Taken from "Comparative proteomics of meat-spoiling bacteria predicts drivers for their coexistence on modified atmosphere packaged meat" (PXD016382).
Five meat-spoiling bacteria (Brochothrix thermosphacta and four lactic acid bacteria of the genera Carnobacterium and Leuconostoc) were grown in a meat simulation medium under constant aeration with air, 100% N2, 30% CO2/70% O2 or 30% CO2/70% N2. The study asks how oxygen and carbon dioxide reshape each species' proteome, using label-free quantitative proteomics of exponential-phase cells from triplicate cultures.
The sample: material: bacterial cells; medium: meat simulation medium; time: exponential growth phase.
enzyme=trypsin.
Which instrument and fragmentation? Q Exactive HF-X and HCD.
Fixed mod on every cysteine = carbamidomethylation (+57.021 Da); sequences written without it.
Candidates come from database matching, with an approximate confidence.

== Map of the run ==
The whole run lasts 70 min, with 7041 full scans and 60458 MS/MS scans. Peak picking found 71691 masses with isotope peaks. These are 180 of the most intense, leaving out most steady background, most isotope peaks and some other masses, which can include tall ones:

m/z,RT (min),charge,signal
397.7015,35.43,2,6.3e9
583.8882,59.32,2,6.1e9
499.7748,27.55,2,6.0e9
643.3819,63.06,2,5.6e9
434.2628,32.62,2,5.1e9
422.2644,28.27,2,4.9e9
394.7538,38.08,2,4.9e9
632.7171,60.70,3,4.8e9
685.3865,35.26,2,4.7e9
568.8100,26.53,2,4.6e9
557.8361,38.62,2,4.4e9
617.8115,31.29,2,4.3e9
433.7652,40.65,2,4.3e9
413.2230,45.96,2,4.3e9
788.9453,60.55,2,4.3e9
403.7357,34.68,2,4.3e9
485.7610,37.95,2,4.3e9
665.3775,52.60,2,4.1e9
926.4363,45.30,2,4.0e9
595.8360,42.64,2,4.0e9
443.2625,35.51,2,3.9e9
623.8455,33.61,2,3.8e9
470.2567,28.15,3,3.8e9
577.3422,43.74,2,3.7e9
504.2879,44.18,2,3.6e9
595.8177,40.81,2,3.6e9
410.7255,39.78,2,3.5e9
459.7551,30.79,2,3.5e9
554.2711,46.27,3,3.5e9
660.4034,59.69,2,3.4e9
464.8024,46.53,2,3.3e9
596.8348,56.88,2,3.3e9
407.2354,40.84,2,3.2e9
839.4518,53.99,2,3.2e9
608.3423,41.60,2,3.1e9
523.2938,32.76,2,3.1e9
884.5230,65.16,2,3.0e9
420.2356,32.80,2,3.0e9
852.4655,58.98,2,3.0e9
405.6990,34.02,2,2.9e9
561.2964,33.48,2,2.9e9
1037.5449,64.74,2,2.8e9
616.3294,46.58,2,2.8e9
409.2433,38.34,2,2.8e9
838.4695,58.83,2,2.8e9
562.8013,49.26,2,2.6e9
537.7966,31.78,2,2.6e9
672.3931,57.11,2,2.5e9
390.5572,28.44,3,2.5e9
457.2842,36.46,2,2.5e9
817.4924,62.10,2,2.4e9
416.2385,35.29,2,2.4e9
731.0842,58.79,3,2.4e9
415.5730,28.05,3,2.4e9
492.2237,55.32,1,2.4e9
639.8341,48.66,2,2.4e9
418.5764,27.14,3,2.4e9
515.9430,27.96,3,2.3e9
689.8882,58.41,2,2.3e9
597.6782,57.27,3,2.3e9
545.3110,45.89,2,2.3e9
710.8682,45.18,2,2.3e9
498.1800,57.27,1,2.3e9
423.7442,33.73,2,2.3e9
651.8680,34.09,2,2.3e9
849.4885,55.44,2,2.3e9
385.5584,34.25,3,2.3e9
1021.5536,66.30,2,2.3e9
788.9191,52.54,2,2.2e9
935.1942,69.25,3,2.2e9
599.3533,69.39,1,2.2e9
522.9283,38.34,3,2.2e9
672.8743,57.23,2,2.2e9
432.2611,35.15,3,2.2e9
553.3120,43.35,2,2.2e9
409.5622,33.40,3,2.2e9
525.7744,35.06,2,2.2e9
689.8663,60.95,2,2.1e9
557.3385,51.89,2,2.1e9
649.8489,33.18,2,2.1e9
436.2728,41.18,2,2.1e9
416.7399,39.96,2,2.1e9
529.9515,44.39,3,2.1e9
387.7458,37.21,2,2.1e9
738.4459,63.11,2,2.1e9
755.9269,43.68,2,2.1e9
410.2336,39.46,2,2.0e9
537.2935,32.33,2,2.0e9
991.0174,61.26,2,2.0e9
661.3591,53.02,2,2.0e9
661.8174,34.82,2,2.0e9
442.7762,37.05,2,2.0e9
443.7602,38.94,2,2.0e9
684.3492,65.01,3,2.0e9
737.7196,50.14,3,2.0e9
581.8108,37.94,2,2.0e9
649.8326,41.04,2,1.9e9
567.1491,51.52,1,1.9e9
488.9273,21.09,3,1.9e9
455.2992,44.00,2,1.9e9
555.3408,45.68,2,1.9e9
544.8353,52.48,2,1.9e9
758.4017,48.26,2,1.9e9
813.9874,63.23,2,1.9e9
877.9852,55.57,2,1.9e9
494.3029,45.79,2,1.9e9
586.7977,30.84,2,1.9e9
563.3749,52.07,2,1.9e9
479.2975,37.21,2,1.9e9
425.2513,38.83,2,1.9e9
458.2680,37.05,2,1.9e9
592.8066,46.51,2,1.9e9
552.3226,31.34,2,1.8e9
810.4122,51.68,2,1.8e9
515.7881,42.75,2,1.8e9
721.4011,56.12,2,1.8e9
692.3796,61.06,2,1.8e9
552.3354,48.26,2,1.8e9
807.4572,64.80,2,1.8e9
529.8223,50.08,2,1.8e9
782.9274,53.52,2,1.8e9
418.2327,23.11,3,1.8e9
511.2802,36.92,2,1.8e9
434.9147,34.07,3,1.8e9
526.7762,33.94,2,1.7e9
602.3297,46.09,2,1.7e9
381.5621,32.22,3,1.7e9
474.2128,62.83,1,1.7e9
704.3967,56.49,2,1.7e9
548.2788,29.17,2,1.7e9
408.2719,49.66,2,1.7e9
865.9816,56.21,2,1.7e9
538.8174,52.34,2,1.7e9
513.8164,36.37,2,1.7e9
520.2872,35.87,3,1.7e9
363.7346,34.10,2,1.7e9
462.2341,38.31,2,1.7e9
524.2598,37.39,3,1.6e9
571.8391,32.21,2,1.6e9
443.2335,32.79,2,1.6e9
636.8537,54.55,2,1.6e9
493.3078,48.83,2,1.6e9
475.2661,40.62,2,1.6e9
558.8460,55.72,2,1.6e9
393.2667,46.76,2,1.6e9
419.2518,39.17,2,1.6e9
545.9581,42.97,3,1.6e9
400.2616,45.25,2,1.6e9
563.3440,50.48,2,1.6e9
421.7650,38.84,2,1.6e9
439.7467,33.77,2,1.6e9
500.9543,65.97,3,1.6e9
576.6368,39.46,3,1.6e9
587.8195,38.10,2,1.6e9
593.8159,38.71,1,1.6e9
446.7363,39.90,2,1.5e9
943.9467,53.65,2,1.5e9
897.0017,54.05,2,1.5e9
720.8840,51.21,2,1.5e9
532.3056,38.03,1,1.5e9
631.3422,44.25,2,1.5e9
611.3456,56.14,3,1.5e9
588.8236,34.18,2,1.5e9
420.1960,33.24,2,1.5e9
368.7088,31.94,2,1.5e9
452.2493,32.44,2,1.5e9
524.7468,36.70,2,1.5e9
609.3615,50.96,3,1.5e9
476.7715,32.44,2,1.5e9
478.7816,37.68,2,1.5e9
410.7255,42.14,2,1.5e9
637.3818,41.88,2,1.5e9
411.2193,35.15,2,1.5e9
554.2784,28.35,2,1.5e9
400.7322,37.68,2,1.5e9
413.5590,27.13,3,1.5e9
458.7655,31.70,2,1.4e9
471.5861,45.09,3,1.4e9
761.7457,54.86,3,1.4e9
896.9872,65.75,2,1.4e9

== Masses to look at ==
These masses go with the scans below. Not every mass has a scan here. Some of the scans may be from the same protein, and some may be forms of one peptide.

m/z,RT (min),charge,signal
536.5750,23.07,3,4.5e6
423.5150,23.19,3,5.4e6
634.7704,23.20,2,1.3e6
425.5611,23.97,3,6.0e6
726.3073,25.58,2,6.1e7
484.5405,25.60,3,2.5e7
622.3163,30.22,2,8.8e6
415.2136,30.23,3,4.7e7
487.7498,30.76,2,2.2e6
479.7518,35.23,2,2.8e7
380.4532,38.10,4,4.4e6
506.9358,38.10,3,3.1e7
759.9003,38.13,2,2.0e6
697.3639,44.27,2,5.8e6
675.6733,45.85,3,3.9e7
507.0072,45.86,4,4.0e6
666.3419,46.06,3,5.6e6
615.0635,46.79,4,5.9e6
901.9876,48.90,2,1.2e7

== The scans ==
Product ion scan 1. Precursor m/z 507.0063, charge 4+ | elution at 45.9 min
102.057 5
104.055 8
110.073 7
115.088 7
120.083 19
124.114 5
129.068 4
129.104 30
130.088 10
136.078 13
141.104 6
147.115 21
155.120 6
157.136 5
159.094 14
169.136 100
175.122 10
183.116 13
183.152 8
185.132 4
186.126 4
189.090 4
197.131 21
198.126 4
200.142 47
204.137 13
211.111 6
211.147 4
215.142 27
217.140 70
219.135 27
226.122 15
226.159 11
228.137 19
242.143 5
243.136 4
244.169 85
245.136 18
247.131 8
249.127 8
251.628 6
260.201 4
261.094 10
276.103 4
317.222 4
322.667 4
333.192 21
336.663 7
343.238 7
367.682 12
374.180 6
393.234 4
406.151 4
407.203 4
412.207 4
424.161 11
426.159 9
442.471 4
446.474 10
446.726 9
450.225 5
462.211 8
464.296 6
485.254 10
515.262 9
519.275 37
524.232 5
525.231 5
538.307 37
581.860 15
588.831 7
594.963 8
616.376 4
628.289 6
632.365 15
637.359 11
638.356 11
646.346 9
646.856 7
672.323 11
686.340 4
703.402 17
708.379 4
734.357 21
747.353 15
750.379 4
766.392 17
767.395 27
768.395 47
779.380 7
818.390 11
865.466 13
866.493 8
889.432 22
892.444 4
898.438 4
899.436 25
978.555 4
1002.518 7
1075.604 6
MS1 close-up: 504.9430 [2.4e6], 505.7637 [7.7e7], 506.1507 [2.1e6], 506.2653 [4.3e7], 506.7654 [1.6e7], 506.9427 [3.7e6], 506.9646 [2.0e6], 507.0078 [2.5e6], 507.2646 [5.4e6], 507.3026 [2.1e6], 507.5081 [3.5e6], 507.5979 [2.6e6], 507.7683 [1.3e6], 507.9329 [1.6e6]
ID: ELPQWVQDHKDELMEK [strong, 90%]
Matched peaks:
102.06 a1
104.06 Imm-M
110.07 Imm-H
129.10 y1-H2O
130.09 y1-NH3
147.12 y1
159.09 Imm-W
215.14 a2
243.14 b2
407.20 y3
446.47 y14++++
446.73 y7++
515.26 y8++
594.96 y14+++
628.29 y10-NH3++
686.34 y11++
779.38 y12++
892.44 y7

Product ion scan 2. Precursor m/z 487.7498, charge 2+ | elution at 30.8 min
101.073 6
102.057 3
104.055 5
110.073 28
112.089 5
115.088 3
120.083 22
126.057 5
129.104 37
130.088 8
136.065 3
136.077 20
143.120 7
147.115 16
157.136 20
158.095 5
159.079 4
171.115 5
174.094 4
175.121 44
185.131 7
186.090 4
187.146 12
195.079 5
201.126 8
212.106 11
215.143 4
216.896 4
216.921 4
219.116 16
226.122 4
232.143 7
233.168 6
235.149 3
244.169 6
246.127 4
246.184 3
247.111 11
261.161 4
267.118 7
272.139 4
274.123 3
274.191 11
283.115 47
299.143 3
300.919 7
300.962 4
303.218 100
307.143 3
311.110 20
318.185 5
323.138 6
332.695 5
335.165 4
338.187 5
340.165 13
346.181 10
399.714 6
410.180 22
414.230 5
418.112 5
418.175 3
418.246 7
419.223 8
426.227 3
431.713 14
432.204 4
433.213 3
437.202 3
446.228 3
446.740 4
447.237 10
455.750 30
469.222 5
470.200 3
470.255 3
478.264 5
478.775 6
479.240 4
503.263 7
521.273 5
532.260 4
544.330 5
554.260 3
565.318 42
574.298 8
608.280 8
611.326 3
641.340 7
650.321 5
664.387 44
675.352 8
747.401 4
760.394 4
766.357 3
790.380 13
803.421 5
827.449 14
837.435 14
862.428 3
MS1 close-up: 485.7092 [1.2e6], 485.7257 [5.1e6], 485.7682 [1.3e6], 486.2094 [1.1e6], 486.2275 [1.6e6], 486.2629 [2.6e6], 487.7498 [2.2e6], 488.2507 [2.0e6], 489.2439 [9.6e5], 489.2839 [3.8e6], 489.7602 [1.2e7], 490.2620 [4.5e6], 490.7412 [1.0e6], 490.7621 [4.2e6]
ID: M(ox)YVFDKR [very strong, 99%]
Matched peaks:
104.06 Imm-M
112.09 Imm-R-NH3
120.08 Imm-F
136.08 Imm-Y
158.10 y1-NH3
175.12 y1
247.11 b2-CH4SO
283.12 a2
303.22 y2
311.11 b2
332.70 y5++
346.18 b3-CH4SO
410.18 b3
414.23 y6++
418.25 y3
455.75 p-CH4SO++
565.32 y4
608.28 b5-CH4SO
664.39 y5
827.45 y6

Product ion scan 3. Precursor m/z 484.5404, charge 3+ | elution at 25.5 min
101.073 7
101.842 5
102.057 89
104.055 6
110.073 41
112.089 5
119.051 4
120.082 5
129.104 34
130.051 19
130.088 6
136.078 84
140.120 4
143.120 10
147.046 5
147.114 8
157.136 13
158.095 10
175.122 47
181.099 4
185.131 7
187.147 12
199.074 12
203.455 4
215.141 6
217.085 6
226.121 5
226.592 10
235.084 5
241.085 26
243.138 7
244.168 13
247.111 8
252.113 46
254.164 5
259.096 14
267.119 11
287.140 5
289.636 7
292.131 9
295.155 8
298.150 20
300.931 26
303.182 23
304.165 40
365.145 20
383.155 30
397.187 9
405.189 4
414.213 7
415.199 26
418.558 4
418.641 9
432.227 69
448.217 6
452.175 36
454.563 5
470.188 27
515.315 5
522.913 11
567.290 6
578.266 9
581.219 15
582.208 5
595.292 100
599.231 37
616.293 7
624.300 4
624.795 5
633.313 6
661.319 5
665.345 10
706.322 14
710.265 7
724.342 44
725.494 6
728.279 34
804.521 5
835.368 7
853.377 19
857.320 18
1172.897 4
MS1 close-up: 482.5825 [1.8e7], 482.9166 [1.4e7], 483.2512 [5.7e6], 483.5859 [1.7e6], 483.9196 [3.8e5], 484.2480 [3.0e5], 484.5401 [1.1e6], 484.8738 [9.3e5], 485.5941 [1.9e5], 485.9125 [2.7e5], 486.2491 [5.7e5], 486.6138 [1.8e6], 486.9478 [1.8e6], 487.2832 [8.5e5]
ID: HNMSEEEYQER [very strong, 99%]
Matched peaks:
101.07 Imm-Q
102.06 Imm-E
104.06 Imm-M
110.07 Imm-H
112.09 Imm-R-NH3
136.08 Imm-Y
158.10 y1-NH3
175.12 y1
199.07 SE-H2O internal
217.09 SE internal
226.59 b4-H2O++
235.08 b2-NH3
241.09 EE-H2O internal
252.11 b2
259.10 EE internal
287.14 y2-NH3
289.64 y4-NH3++
292.13 YQ internal
298.15 y4++
304.17 y2
365.15 b3-H2O
383.16 b3
414.21 y3-H2O
415.20 y3-NH3
432.23 y3
452.18 b4-H2O
470.19 b4
578.27 y4-NH3
581.22 b5-H2O
582.21 b5-NH3
595.29 y4
599.23 b5
706.32 y5-H2O
710.27 b6-H2O
724.34 y5
728.28 b6
835.37 y6-H2O
853.38 y6
857.32 b7

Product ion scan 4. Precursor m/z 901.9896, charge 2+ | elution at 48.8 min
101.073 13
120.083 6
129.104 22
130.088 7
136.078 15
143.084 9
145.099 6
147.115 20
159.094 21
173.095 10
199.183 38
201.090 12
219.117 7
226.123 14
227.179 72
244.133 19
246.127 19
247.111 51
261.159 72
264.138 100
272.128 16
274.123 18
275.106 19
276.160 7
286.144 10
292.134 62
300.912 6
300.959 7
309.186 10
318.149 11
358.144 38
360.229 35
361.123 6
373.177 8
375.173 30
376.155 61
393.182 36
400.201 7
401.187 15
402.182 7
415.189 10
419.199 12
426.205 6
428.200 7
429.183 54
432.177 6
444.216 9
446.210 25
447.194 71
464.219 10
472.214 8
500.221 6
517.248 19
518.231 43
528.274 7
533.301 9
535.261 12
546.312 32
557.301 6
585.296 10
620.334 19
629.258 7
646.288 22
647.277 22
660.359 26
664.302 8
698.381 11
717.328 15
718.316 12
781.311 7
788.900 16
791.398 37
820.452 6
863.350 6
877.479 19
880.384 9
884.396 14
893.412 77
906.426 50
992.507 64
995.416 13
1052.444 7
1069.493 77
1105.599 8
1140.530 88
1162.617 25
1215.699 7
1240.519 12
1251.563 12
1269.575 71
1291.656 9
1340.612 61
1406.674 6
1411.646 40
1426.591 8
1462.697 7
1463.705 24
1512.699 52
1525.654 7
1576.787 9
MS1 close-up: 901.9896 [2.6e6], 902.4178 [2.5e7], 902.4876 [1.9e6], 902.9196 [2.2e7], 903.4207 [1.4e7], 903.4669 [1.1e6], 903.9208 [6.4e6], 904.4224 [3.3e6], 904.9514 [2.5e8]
ID: ILIGDEGIN(deam)GTVSGTVEK [very strong, 99%]
Matched peaks:
129.10 y1-H2O
130.09 y1-NH3
147.12 y1
199.18 a2
227.18 b2
276.16 y2
533.30 y5
620.33 y6
698.38 b7
788.90 y16++
820.45 y8
877.48 y9
992.51 y10
1105.60 y11
1162.62 y12
1291.66 y13
1406.67 y14
1463.71 y15
1576.79 y16

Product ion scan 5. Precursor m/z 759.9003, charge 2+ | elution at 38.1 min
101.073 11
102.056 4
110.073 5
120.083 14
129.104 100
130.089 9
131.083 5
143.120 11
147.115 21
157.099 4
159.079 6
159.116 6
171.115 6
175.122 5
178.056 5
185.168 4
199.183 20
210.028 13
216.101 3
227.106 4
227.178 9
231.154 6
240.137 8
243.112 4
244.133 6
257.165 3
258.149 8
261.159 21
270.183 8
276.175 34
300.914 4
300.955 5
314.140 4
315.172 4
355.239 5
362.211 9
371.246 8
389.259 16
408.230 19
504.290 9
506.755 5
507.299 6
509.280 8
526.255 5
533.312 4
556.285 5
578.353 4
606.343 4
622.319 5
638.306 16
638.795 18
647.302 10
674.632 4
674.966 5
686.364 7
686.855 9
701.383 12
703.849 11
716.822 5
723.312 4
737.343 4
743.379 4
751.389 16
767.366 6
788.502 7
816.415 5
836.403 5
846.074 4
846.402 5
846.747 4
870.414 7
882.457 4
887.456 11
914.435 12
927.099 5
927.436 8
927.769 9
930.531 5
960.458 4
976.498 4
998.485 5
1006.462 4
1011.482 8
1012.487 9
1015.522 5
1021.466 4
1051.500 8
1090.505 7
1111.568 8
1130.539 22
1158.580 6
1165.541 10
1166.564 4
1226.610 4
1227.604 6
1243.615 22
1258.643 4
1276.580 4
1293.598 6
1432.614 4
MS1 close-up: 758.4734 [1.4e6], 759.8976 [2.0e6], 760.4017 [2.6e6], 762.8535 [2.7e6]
ID: FKIDQADGHVFNK [very strong, 99%]
Matched peaks:
101.07 Imm-Q
110.07 Imm-H
120.08 Imm-F
129.10 y1-H2O
130.09 y1-NH3
147.12 y1
244.13 y2-NH3
261.16 y2
276.18 b2
371.25 b3-H2O
389.26 b3
408.23 y3
504.29 b4
506.76 b9++
507.30 y4
556.29 b10++
622.32 y11++
686.36 y12++
701.38 y6
751.39 p-NH3++
816.42 y7
870.41 y8-NH3
887.46 y8
998.49 y9-NH3
1111.57 b10
1130.54 y10
1226.61 y11-NH3
1243.62 y11
1258.64 b11
Likely also present: IIQNHFEEFSQK, 2+, precursor 760.39. Ions: b2 227.18, b3 355.24, y3 362.21, y4 509.28, b5 606.34, y6 767.37, b7 882.46, y7 914.44, y8 1051.50, b9 1158.58, y9 1165.54, y10 1293.60

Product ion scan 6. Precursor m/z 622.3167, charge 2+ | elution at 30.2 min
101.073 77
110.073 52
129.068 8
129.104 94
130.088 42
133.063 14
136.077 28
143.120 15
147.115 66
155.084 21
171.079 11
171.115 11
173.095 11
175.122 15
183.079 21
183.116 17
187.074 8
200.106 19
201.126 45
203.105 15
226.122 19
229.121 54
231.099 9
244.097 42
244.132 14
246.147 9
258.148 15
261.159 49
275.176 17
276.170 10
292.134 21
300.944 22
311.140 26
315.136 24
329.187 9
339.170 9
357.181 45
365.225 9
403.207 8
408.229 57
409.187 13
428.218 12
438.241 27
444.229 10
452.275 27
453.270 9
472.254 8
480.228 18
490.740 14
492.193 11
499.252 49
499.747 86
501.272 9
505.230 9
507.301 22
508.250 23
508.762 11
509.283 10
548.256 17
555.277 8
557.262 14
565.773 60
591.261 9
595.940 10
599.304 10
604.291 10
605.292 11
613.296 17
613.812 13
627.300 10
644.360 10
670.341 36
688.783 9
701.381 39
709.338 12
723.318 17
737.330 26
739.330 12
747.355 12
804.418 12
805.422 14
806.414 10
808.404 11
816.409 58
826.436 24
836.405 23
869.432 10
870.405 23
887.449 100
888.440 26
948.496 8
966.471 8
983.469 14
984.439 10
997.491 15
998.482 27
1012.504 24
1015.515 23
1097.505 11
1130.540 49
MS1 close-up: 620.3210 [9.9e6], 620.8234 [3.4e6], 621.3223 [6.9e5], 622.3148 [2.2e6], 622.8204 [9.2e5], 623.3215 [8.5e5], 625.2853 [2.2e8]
Relative to scan 5, the neutral mass is about 275.17 Da lighter. The peaks in common include scan 5's y1, y2, y3, y4, y6, y7, y8 and y10. Shifted by that mass: that scan's b4 to 229.12 (b2 here), b10 to 836.41 (b8 here), b11 to 983.47 (b9 here).
ID: IDQADGHVFNK [very strong, 99%]
Matched peaks:
101.07 Imm-Q
110.07 Imm-H
129.10 y1-H2O
130.09 y1-NH3
147.12 y1
187.07 AD internal
200.11 QA internal
201.13 a2
229.12 b2
244.10 DQ internal
244.13 y2-NH3
261.16 y2
315.14 DQA internal
329.19 a3
339.17 b3-H2O
357.18 b3
408.23 y3
409.19 DGHV internal
428.22 b4
444.23 y8++
499.25 y9-H2O++
499.75 y9-NH3++
507.30 y4
557.26 y10-NH3++
565.77 y10++
644.36 y5
701.38 y6
709.34 a7
737.33 b7
808.40 a8
816.41 y7
836.41 b8
869.43 y8-H2O
887.45 y8
983.47 b9
997.49 y9-H2O
998.48 y9-NH3
1015.52 y9
1097.51 b10
1130.54 y10

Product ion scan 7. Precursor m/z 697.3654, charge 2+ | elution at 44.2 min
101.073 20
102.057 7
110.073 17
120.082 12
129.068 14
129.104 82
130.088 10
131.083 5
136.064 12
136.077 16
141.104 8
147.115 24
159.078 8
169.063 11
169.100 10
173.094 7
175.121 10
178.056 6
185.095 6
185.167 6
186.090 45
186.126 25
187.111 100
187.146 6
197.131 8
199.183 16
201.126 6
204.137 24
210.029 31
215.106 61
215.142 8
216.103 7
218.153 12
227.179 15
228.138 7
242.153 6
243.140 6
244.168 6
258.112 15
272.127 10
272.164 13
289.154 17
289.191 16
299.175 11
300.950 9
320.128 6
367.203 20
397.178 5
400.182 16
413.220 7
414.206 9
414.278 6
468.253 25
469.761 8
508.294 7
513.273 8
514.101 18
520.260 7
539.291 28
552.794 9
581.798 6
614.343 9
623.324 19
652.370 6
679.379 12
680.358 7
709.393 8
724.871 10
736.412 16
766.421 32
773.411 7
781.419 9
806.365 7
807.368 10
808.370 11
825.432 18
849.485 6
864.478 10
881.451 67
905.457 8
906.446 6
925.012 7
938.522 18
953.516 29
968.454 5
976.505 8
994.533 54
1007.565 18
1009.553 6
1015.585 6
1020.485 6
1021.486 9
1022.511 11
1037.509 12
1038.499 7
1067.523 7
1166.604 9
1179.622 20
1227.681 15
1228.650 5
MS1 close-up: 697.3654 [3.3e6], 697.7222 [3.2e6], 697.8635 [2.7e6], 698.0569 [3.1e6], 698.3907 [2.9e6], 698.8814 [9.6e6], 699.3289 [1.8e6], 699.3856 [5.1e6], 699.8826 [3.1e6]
ID: DVGQLDGGIATYGK [very strong, 99%]
Matched peaks:
101.07 Imm-Q
129.10 y1-H2O
130.09 y1-NH3
136.08 Imm-Y
147.12 y1
186.13 y2-H2O
187.11 a2
204.14 y2
215.11 b2
228.14 GGI internal
242.15 GIA internal
272.13 b3
299.18 GQL internal
367.20 y3
414.21 GQLD internal
468.25 y4
513.27 b5
539.29 y5
552.79 y11-H2O++
581.80 y12-NH3++
652.37 y6
709.39 y7
766.42 y8
881.45 y9
994.53 y10
1179.62 y12

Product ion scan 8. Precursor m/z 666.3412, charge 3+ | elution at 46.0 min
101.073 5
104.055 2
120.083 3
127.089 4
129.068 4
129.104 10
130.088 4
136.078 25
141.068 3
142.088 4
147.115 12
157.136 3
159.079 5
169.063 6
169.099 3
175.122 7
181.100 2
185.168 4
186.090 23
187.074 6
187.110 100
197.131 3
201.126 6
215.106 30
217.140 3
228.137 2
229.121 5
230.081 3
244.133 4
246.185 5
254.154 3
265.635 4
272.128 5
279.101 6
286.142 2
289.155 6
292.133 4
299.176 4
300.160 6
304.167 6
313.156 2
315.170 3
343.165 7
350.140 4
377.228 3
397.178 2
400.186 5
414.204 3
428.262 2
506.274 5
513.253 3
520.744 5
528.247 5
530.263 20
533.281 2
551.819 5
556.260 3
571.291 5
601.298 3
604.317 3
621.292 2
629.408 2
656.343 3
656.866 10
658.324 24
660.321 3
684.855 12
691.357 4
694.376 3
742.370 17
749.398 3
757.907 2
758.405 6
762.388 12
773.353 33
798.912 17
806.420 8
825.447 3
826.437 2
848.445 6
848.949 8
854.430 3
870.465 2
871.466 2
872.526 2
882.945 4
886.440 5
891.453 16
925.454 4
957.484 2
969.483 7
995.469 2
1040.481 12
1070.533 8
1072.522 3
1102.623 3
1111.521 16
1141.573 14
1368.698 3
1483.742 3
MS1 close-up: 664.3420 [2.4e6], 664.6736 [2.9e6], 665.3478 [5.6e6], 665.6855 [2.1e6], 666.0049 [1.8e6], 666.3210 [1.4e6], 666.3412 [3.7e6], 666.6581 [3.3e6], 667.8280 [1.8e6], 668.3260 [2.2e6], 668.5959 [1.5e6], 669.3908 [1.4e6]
ID: DVGQLDGGIATYGKDEMVK as its M+1 isotope [very strong, 99%]
Matched peaks:
101.07 Imm-Q
104.06 Imm-M
129.10 y1-H2O
130.09 y1-NH3
136.08 Imm-Y
147.12 y1
186.09 GQ internal
187.11 a2
201.13 LD-CO internal
215.11 b2
228.14 GGI internal
229.12 LD internal
230.08 DGG internal
244.13 a3
246.19 y2
272.13 b3
286.14 LDG internal
299.18 GQL internal
343.17 LDGG internal
377.23 y3
400.19 b4
414.20 GQLD internal
506.27 y4
571.29 y10++
656.34 y12++
684.86 y13++
742.37 y14++
749.40 y6
798.91 y15++
806.42 y7
854.43 y16-NH3++
882.95 y17-NH3++
891.45 y17++
925.45 b18++
969.48 y8
1070.53 y9
1141.57 y10
1368.70 y13
1483.74 y14

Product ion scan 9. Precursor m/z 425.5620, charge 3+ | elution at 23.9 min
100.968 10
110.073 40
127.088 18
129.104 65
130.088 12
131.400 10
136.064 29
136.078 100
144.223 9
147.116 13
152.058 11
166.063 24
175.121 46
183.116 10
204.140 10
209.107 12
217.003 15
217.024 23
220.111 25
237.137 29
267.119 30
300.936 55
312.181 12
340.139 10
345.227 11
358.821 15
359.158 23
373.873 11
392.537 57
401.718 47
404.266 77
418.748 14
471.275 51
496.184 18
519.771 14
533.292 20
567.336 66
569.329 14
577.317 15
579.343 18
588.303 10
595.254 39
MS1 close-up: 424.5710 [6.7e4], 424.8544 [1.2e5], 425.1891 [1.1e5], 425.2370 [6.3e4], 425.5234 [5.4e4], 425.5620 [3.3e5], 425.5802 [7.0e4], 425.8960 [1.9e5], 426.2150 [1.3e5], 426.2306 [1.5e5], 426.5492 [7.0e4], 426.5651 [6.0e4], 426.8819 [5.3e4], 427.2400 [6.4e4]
ID: VHEDNIYTKR [very strong, 99%]
Matched peaks:
110.07 Imm-H
136.08 Imm-Y
175.12 y1
237.14 b2
392.54 y9+++
404.27 y3
496.18 HEDN internal
519.77 y8++
567.34 y4
588.30 y9++
595.25 b5

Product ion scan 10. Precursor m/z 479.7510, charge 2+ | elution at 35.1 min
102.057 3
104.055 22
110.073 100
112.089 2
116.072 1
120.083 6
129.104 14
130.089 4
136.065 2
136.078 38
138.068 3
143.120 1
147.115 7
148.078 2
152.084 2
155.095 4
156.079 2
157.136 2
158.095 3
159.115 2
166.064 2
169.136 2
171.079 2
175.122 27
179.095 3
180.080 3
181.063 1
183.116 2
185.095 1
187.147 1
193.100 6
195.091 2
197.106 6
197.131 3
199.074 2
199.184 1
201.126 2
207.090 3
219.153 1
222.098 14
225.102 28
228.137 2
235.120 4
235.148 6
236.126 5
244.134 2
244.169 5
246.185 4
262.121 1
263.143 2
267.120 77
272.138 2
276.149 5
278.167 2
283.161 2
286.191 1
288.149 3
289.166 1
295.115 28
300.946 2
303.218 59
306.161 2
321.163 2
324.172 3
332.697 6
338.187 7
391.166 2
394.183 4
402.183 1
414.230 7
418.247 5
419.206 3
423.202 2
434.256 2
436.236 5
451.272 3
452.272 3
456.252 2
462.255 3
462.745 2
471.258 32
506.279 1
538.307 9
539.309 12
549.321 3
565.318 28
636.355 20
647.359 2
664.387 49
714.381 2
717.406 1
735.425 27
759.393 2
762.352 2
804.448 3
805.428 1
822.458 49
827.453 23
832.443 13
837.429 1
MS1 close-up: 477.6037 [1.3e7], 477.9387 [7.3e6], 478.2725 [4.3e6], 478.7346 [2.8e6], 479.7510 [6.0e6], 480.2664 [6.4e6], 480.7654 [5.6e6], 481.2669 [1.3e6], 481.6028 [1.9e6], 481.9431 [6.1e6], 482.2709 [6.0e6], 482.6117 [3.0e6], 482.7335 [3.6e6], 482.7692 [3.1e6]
Against scan 2, the neutral mass is about 16.00 Da lighter. Recurring here: scan 2's y1, y2, y3, y4, y5, y5++, y6 and y6++. Shifted by that mass: scan 2's b2 to 295.12, b3 to 394.18.
ID: MYVFDKR [very strong, 99%]
Matched peaks:
104.06 Imm-M
112.09 Imm-R-NH3
120.08 Imm-F
136.08 Imm-Y
158.10 y1-NH3
175.12 y1
235.15 YV-CO internal
244.13 DK internal
263.14 YV internal
267.12 a2
283.16 y4++
286.19 y2-NH3
295.12 b2
303.22 y2
332.70 y5++
394.18 b3
414.23 y6++
418.25 y3
565.32 y4
647.36 y5-NH3
664.39 y5
827.45 y6

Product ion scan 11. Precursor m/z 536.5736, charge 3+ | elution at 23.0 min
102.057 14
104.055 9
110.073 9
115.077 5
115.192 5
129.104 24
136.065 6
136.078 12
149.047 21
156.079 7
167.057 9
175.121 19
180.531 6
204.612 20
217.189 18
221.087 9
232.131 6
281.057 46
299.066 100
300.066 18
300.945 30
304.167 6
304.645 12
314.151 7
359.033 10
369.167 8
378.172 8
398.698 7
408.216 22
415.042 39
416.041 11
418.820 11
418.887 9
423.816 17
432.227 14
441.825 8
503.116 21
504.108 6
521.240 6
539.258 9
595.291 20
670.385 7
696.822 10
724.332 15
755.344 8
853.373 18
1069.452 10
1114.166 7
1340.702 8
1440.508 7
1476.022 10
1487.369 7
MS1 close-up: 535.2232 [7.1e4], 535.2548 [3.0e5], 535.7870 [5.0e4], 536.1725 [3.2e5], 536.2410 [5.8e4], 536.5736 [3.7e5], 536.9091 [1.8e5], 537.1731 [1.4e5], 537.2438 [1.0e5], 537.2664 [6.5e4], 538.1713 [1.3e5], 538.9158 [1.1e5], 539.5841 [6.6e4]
Relative to scan 3, the neutral mass is about 156.10 Da heavier. The peaks in common include that scan's y1, y2, y3, y4, y5 and y6. Shifted by that mass: that scan's b2 to 408.22 (b3 here), b3 to 539.26 (b4 here), b5 to 755.34 (b6 here).
ID: RHNMSEEEYQER [very strong, 99%]
Matched peaks:
102.06 Imm-E
104.06 Imm-M
110.07 Imm-H
136.08 Imm-Y
175.12 y1
204.61 b3++
304.17 y2
304.65 b5-H2O++
369.17 b6-H2O++
378.17 b6++
408.22 b3
432.23 y3
539.26 b4
595.29 y4
724.33 y5
755.34 b6
853.37 y6
1069.45 y8

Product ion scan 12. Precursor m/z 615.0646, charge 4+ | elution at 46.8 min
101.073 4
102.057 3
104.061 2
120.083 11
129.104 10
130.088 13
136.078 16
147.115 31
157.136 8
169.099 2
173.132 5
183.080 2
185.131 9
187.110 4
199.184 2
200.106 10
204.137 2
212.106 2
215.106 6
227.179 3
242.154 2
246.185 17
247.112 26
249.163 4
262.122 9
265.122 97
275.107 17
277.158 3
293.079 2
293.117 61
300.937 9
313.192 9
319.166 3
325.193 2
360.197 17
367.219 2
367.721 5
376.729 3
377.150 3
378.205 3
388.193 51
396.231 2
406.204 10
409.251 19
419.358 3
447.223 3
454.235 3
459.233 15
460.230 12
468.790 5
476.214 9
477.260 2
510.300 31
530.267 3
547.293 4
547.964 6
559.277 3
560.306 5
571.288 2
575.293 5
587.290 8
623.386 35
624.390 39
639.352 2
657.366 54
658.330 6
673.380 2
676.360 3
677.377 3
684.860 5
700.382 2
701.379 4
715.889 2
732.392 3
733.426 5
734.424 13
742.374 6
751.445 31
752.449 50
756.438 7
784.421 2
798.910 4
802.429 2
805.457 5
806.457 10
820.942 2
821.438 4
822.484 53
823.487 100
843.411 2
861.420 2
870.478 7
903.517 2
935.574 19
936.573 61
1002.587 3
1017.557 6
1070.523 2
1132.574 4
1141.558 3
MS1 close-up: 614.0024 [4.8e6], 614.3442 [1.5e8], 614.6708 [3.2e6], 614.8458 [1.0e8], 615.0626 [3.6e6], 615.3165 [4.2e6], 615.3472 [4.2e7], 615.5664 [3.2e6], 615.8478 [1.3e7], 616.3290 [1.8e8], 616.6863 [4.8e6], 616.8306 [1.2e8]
ID: EGFKDVGQLDGGIATYGKDEMVK [weak, 60%]; else other [weak, 40%]
Matched peaks:
101.07 Imm-Q
102.06 a1
120.08 Imm-F
129.10 y1-H2O
130.09 y1-NH3
136.08 Imm-Y
147.12 y1
246.19 y2
360.20 y3-NH3
571.29 y10++
658.33 b6-H2O
684.86 y13++
742.37 y14++
798.91 y15++
843.41 b8-H2O
861.42 b8
1070.52 y9
1141.56 y10

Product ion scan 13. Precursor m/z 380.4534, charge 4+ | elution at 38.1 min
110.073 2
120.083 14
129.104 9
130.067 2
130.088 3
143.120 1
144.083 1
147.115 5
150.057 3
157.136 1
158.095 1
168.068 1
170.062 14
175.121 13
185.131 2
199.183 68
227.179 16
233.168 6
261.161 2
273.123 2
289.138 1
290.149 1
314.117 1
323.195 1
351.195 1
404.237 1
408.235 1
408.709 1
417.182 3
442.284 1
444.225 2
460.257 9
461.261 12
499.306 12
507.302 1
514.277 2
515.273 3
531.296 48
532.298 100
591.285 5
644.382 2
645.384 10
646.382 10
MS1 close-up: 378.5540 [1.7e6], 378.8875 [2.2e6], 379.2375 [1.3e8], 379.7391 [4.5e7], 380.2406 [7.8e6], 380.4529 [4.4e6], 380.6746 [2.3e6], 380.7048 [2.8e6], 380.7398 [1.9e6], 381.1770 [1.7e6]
Same neutral mass as scan 5, in a different charge state and at about the same time. The peaks in common include scan 5's y1, y2, y3 and y4.
ID: FKIDQADGHVFNK [strong, 90%]
Matched peaks:
110.07 Imm-H
120.08 Imm-F
129.10 y1-H2O
130.09 y1-NH3
147.12 y1
261.16 y2
351.20 y6++
408.24 y3
408.71 y7++
444.23 y8++
507.30 y4

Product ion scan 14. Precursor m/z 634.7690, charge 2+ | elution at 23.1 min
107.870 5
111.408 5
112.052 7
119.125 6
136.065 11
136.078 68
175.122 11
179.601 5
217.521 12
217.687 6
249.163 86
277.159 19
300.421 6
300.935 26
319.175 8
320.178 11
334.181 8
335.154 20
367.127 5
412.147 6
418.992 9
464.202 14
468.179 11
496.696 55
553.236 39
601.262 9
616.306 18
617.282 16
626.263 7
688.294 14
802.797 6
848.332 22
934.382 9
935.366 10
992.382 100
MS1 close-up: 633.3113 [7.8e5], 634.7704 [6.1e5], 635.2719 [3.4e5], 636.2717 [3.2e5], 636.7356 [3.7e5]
ID: YLGSCSHECR [very strong, 99%]
Matched peaks:
136.08 Imm-Y
175.12 y1
249.16 a2
277.16 b2
334.18 b3
335.15 y2
464.20 y3
468.18 y7++
496.70 y8++
553.24 y9++
601.26 y4
626.26 p-NH3++
688.29 y5
848.33 y6
934.38 b8
935.37 y7
992.38 y8

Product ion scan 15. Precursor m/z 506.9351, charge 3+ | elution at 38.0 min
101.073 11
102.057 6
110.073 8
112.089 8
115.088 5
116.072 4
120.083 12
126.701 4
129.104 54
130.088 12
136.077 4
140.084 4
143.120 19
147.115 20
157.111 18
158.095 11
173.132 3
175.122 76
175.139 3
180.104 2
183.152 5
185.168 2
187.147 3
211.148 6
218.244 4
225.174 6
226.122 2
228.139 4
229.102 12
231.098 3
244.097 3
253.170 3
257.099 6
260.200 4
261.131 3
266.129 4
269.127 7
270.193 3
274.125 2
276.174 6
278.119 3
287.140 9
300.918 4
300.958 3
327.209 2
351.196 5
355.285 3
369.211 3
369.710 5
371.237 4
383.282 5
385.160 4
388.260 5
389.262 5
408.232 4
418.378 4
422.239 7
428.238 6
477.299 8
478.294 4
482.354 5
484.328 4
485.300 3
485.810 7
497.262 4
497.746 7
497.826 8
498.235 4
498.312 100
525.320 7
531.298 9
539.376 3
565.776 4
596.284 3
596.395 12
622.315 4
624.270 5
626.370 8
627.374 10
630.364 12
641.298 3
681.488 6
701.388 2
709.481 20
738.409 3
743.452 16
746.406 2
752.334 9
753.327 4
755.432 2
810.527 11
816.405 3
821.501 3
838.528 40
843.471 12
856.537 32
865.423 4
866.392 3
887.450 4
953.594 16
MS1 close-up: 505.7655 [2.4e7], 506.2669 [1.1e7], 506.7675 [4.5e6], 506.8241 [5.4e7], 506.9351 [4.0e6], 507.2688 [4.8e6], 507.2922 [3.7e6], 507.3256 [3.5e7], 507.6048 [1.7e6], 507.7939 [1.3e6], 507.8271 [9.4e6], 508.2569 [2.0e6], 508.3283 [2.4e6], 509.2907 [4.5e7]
The same neutral mass as scan 13, in a different charge state and at about the same time. Shared peaks include scan 13's y1, y3 and y6++.
ID: FKIDQADGHVFNK [strong, 90%]
Matched peaks:
101.07 Imm-Q
110.07 Imm-H
120.08 Imm-F
129.10 y1-H2O
130.09 y1-NH3
147.12 y1
276.17 b2
351.20 y6++
389.26 b3
408.23 y3
497.75 b9-H2O++
498.24 b9-NH3++
565.78 y10++
622.32 y11++
701.39 y6
816.41 y7
887.45 y8
Likely also present: RLIVGGLER, 2+, precursor 506.82. Ions: y1 175.12, b3 383.28, b4 482.35, y5 531.30, b5 539.38, b6 596.40, y6 630.36, b7 709.48, y7 743.45, b8 838.53, y8 856.54

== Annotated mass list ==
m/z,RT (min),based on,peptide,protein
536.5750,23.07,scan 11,RHNMSEEEYQER,ybfQ
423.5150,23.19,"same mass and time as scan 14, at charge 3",YLGSCSHECR,ybfQ
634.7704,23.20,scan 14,YLGSCSHECR,ybfQ
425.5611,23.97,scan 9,VHEDNIYTKR,ybfQ
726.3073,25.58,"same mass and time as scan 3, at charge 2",HNMSEEEYQER,ybfQ
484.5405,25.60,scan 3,HNMSEEEYQER,ybfQ
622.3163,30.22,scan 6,IDQADGHVFNK,ybfQ
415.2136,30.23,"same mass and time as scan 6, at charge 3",IDQADGHVFNK,ybfQ
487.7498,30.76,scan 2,M(ox)YVFDKR,ybfQ
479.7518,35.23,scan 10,MYVFDKR,ybfQ
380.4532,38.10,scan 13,FKIDQADGHVFNK,ybfQ
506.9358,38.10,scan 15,FKIDQADGHVFNK,ybfQ
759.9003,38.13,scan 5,FKIDQADGHVFNK,ybfQ
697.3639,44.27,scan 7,DVGQLDGGIATYGK,ybfQ
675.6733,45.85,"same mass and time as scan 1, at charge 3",ELPQWVQDHKDELMEK,ybfQ
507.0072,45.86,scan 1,ELPQWVQDHKDELMEK,ybfQ
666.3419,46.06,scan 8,DVGQLDGGIATYGKDEMVK as its M+1 isotope,ybfQ
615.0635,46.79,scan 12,EGFKDVGQLDGGIATYGKDEMVK (uncertain),"ybfQ, if the peptide is right"
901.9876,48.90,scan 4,ILIGDEGIN(deam)GTVSGTVEK,ybfQ

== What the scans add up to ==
- Scans 1, 2, 3, 4, 5, 6, 7, 8, 9, 10, 11, 13, 14 and 15: 11 peptides of tRNA uridine(34) hydroxylase (ybfQ, A0A1D2JTH6). These scans cover residues 42-59, 78-90, 161-176, 202-220, 228-234 and 282-312 of its 320 residues. Scan 12 may belong here too.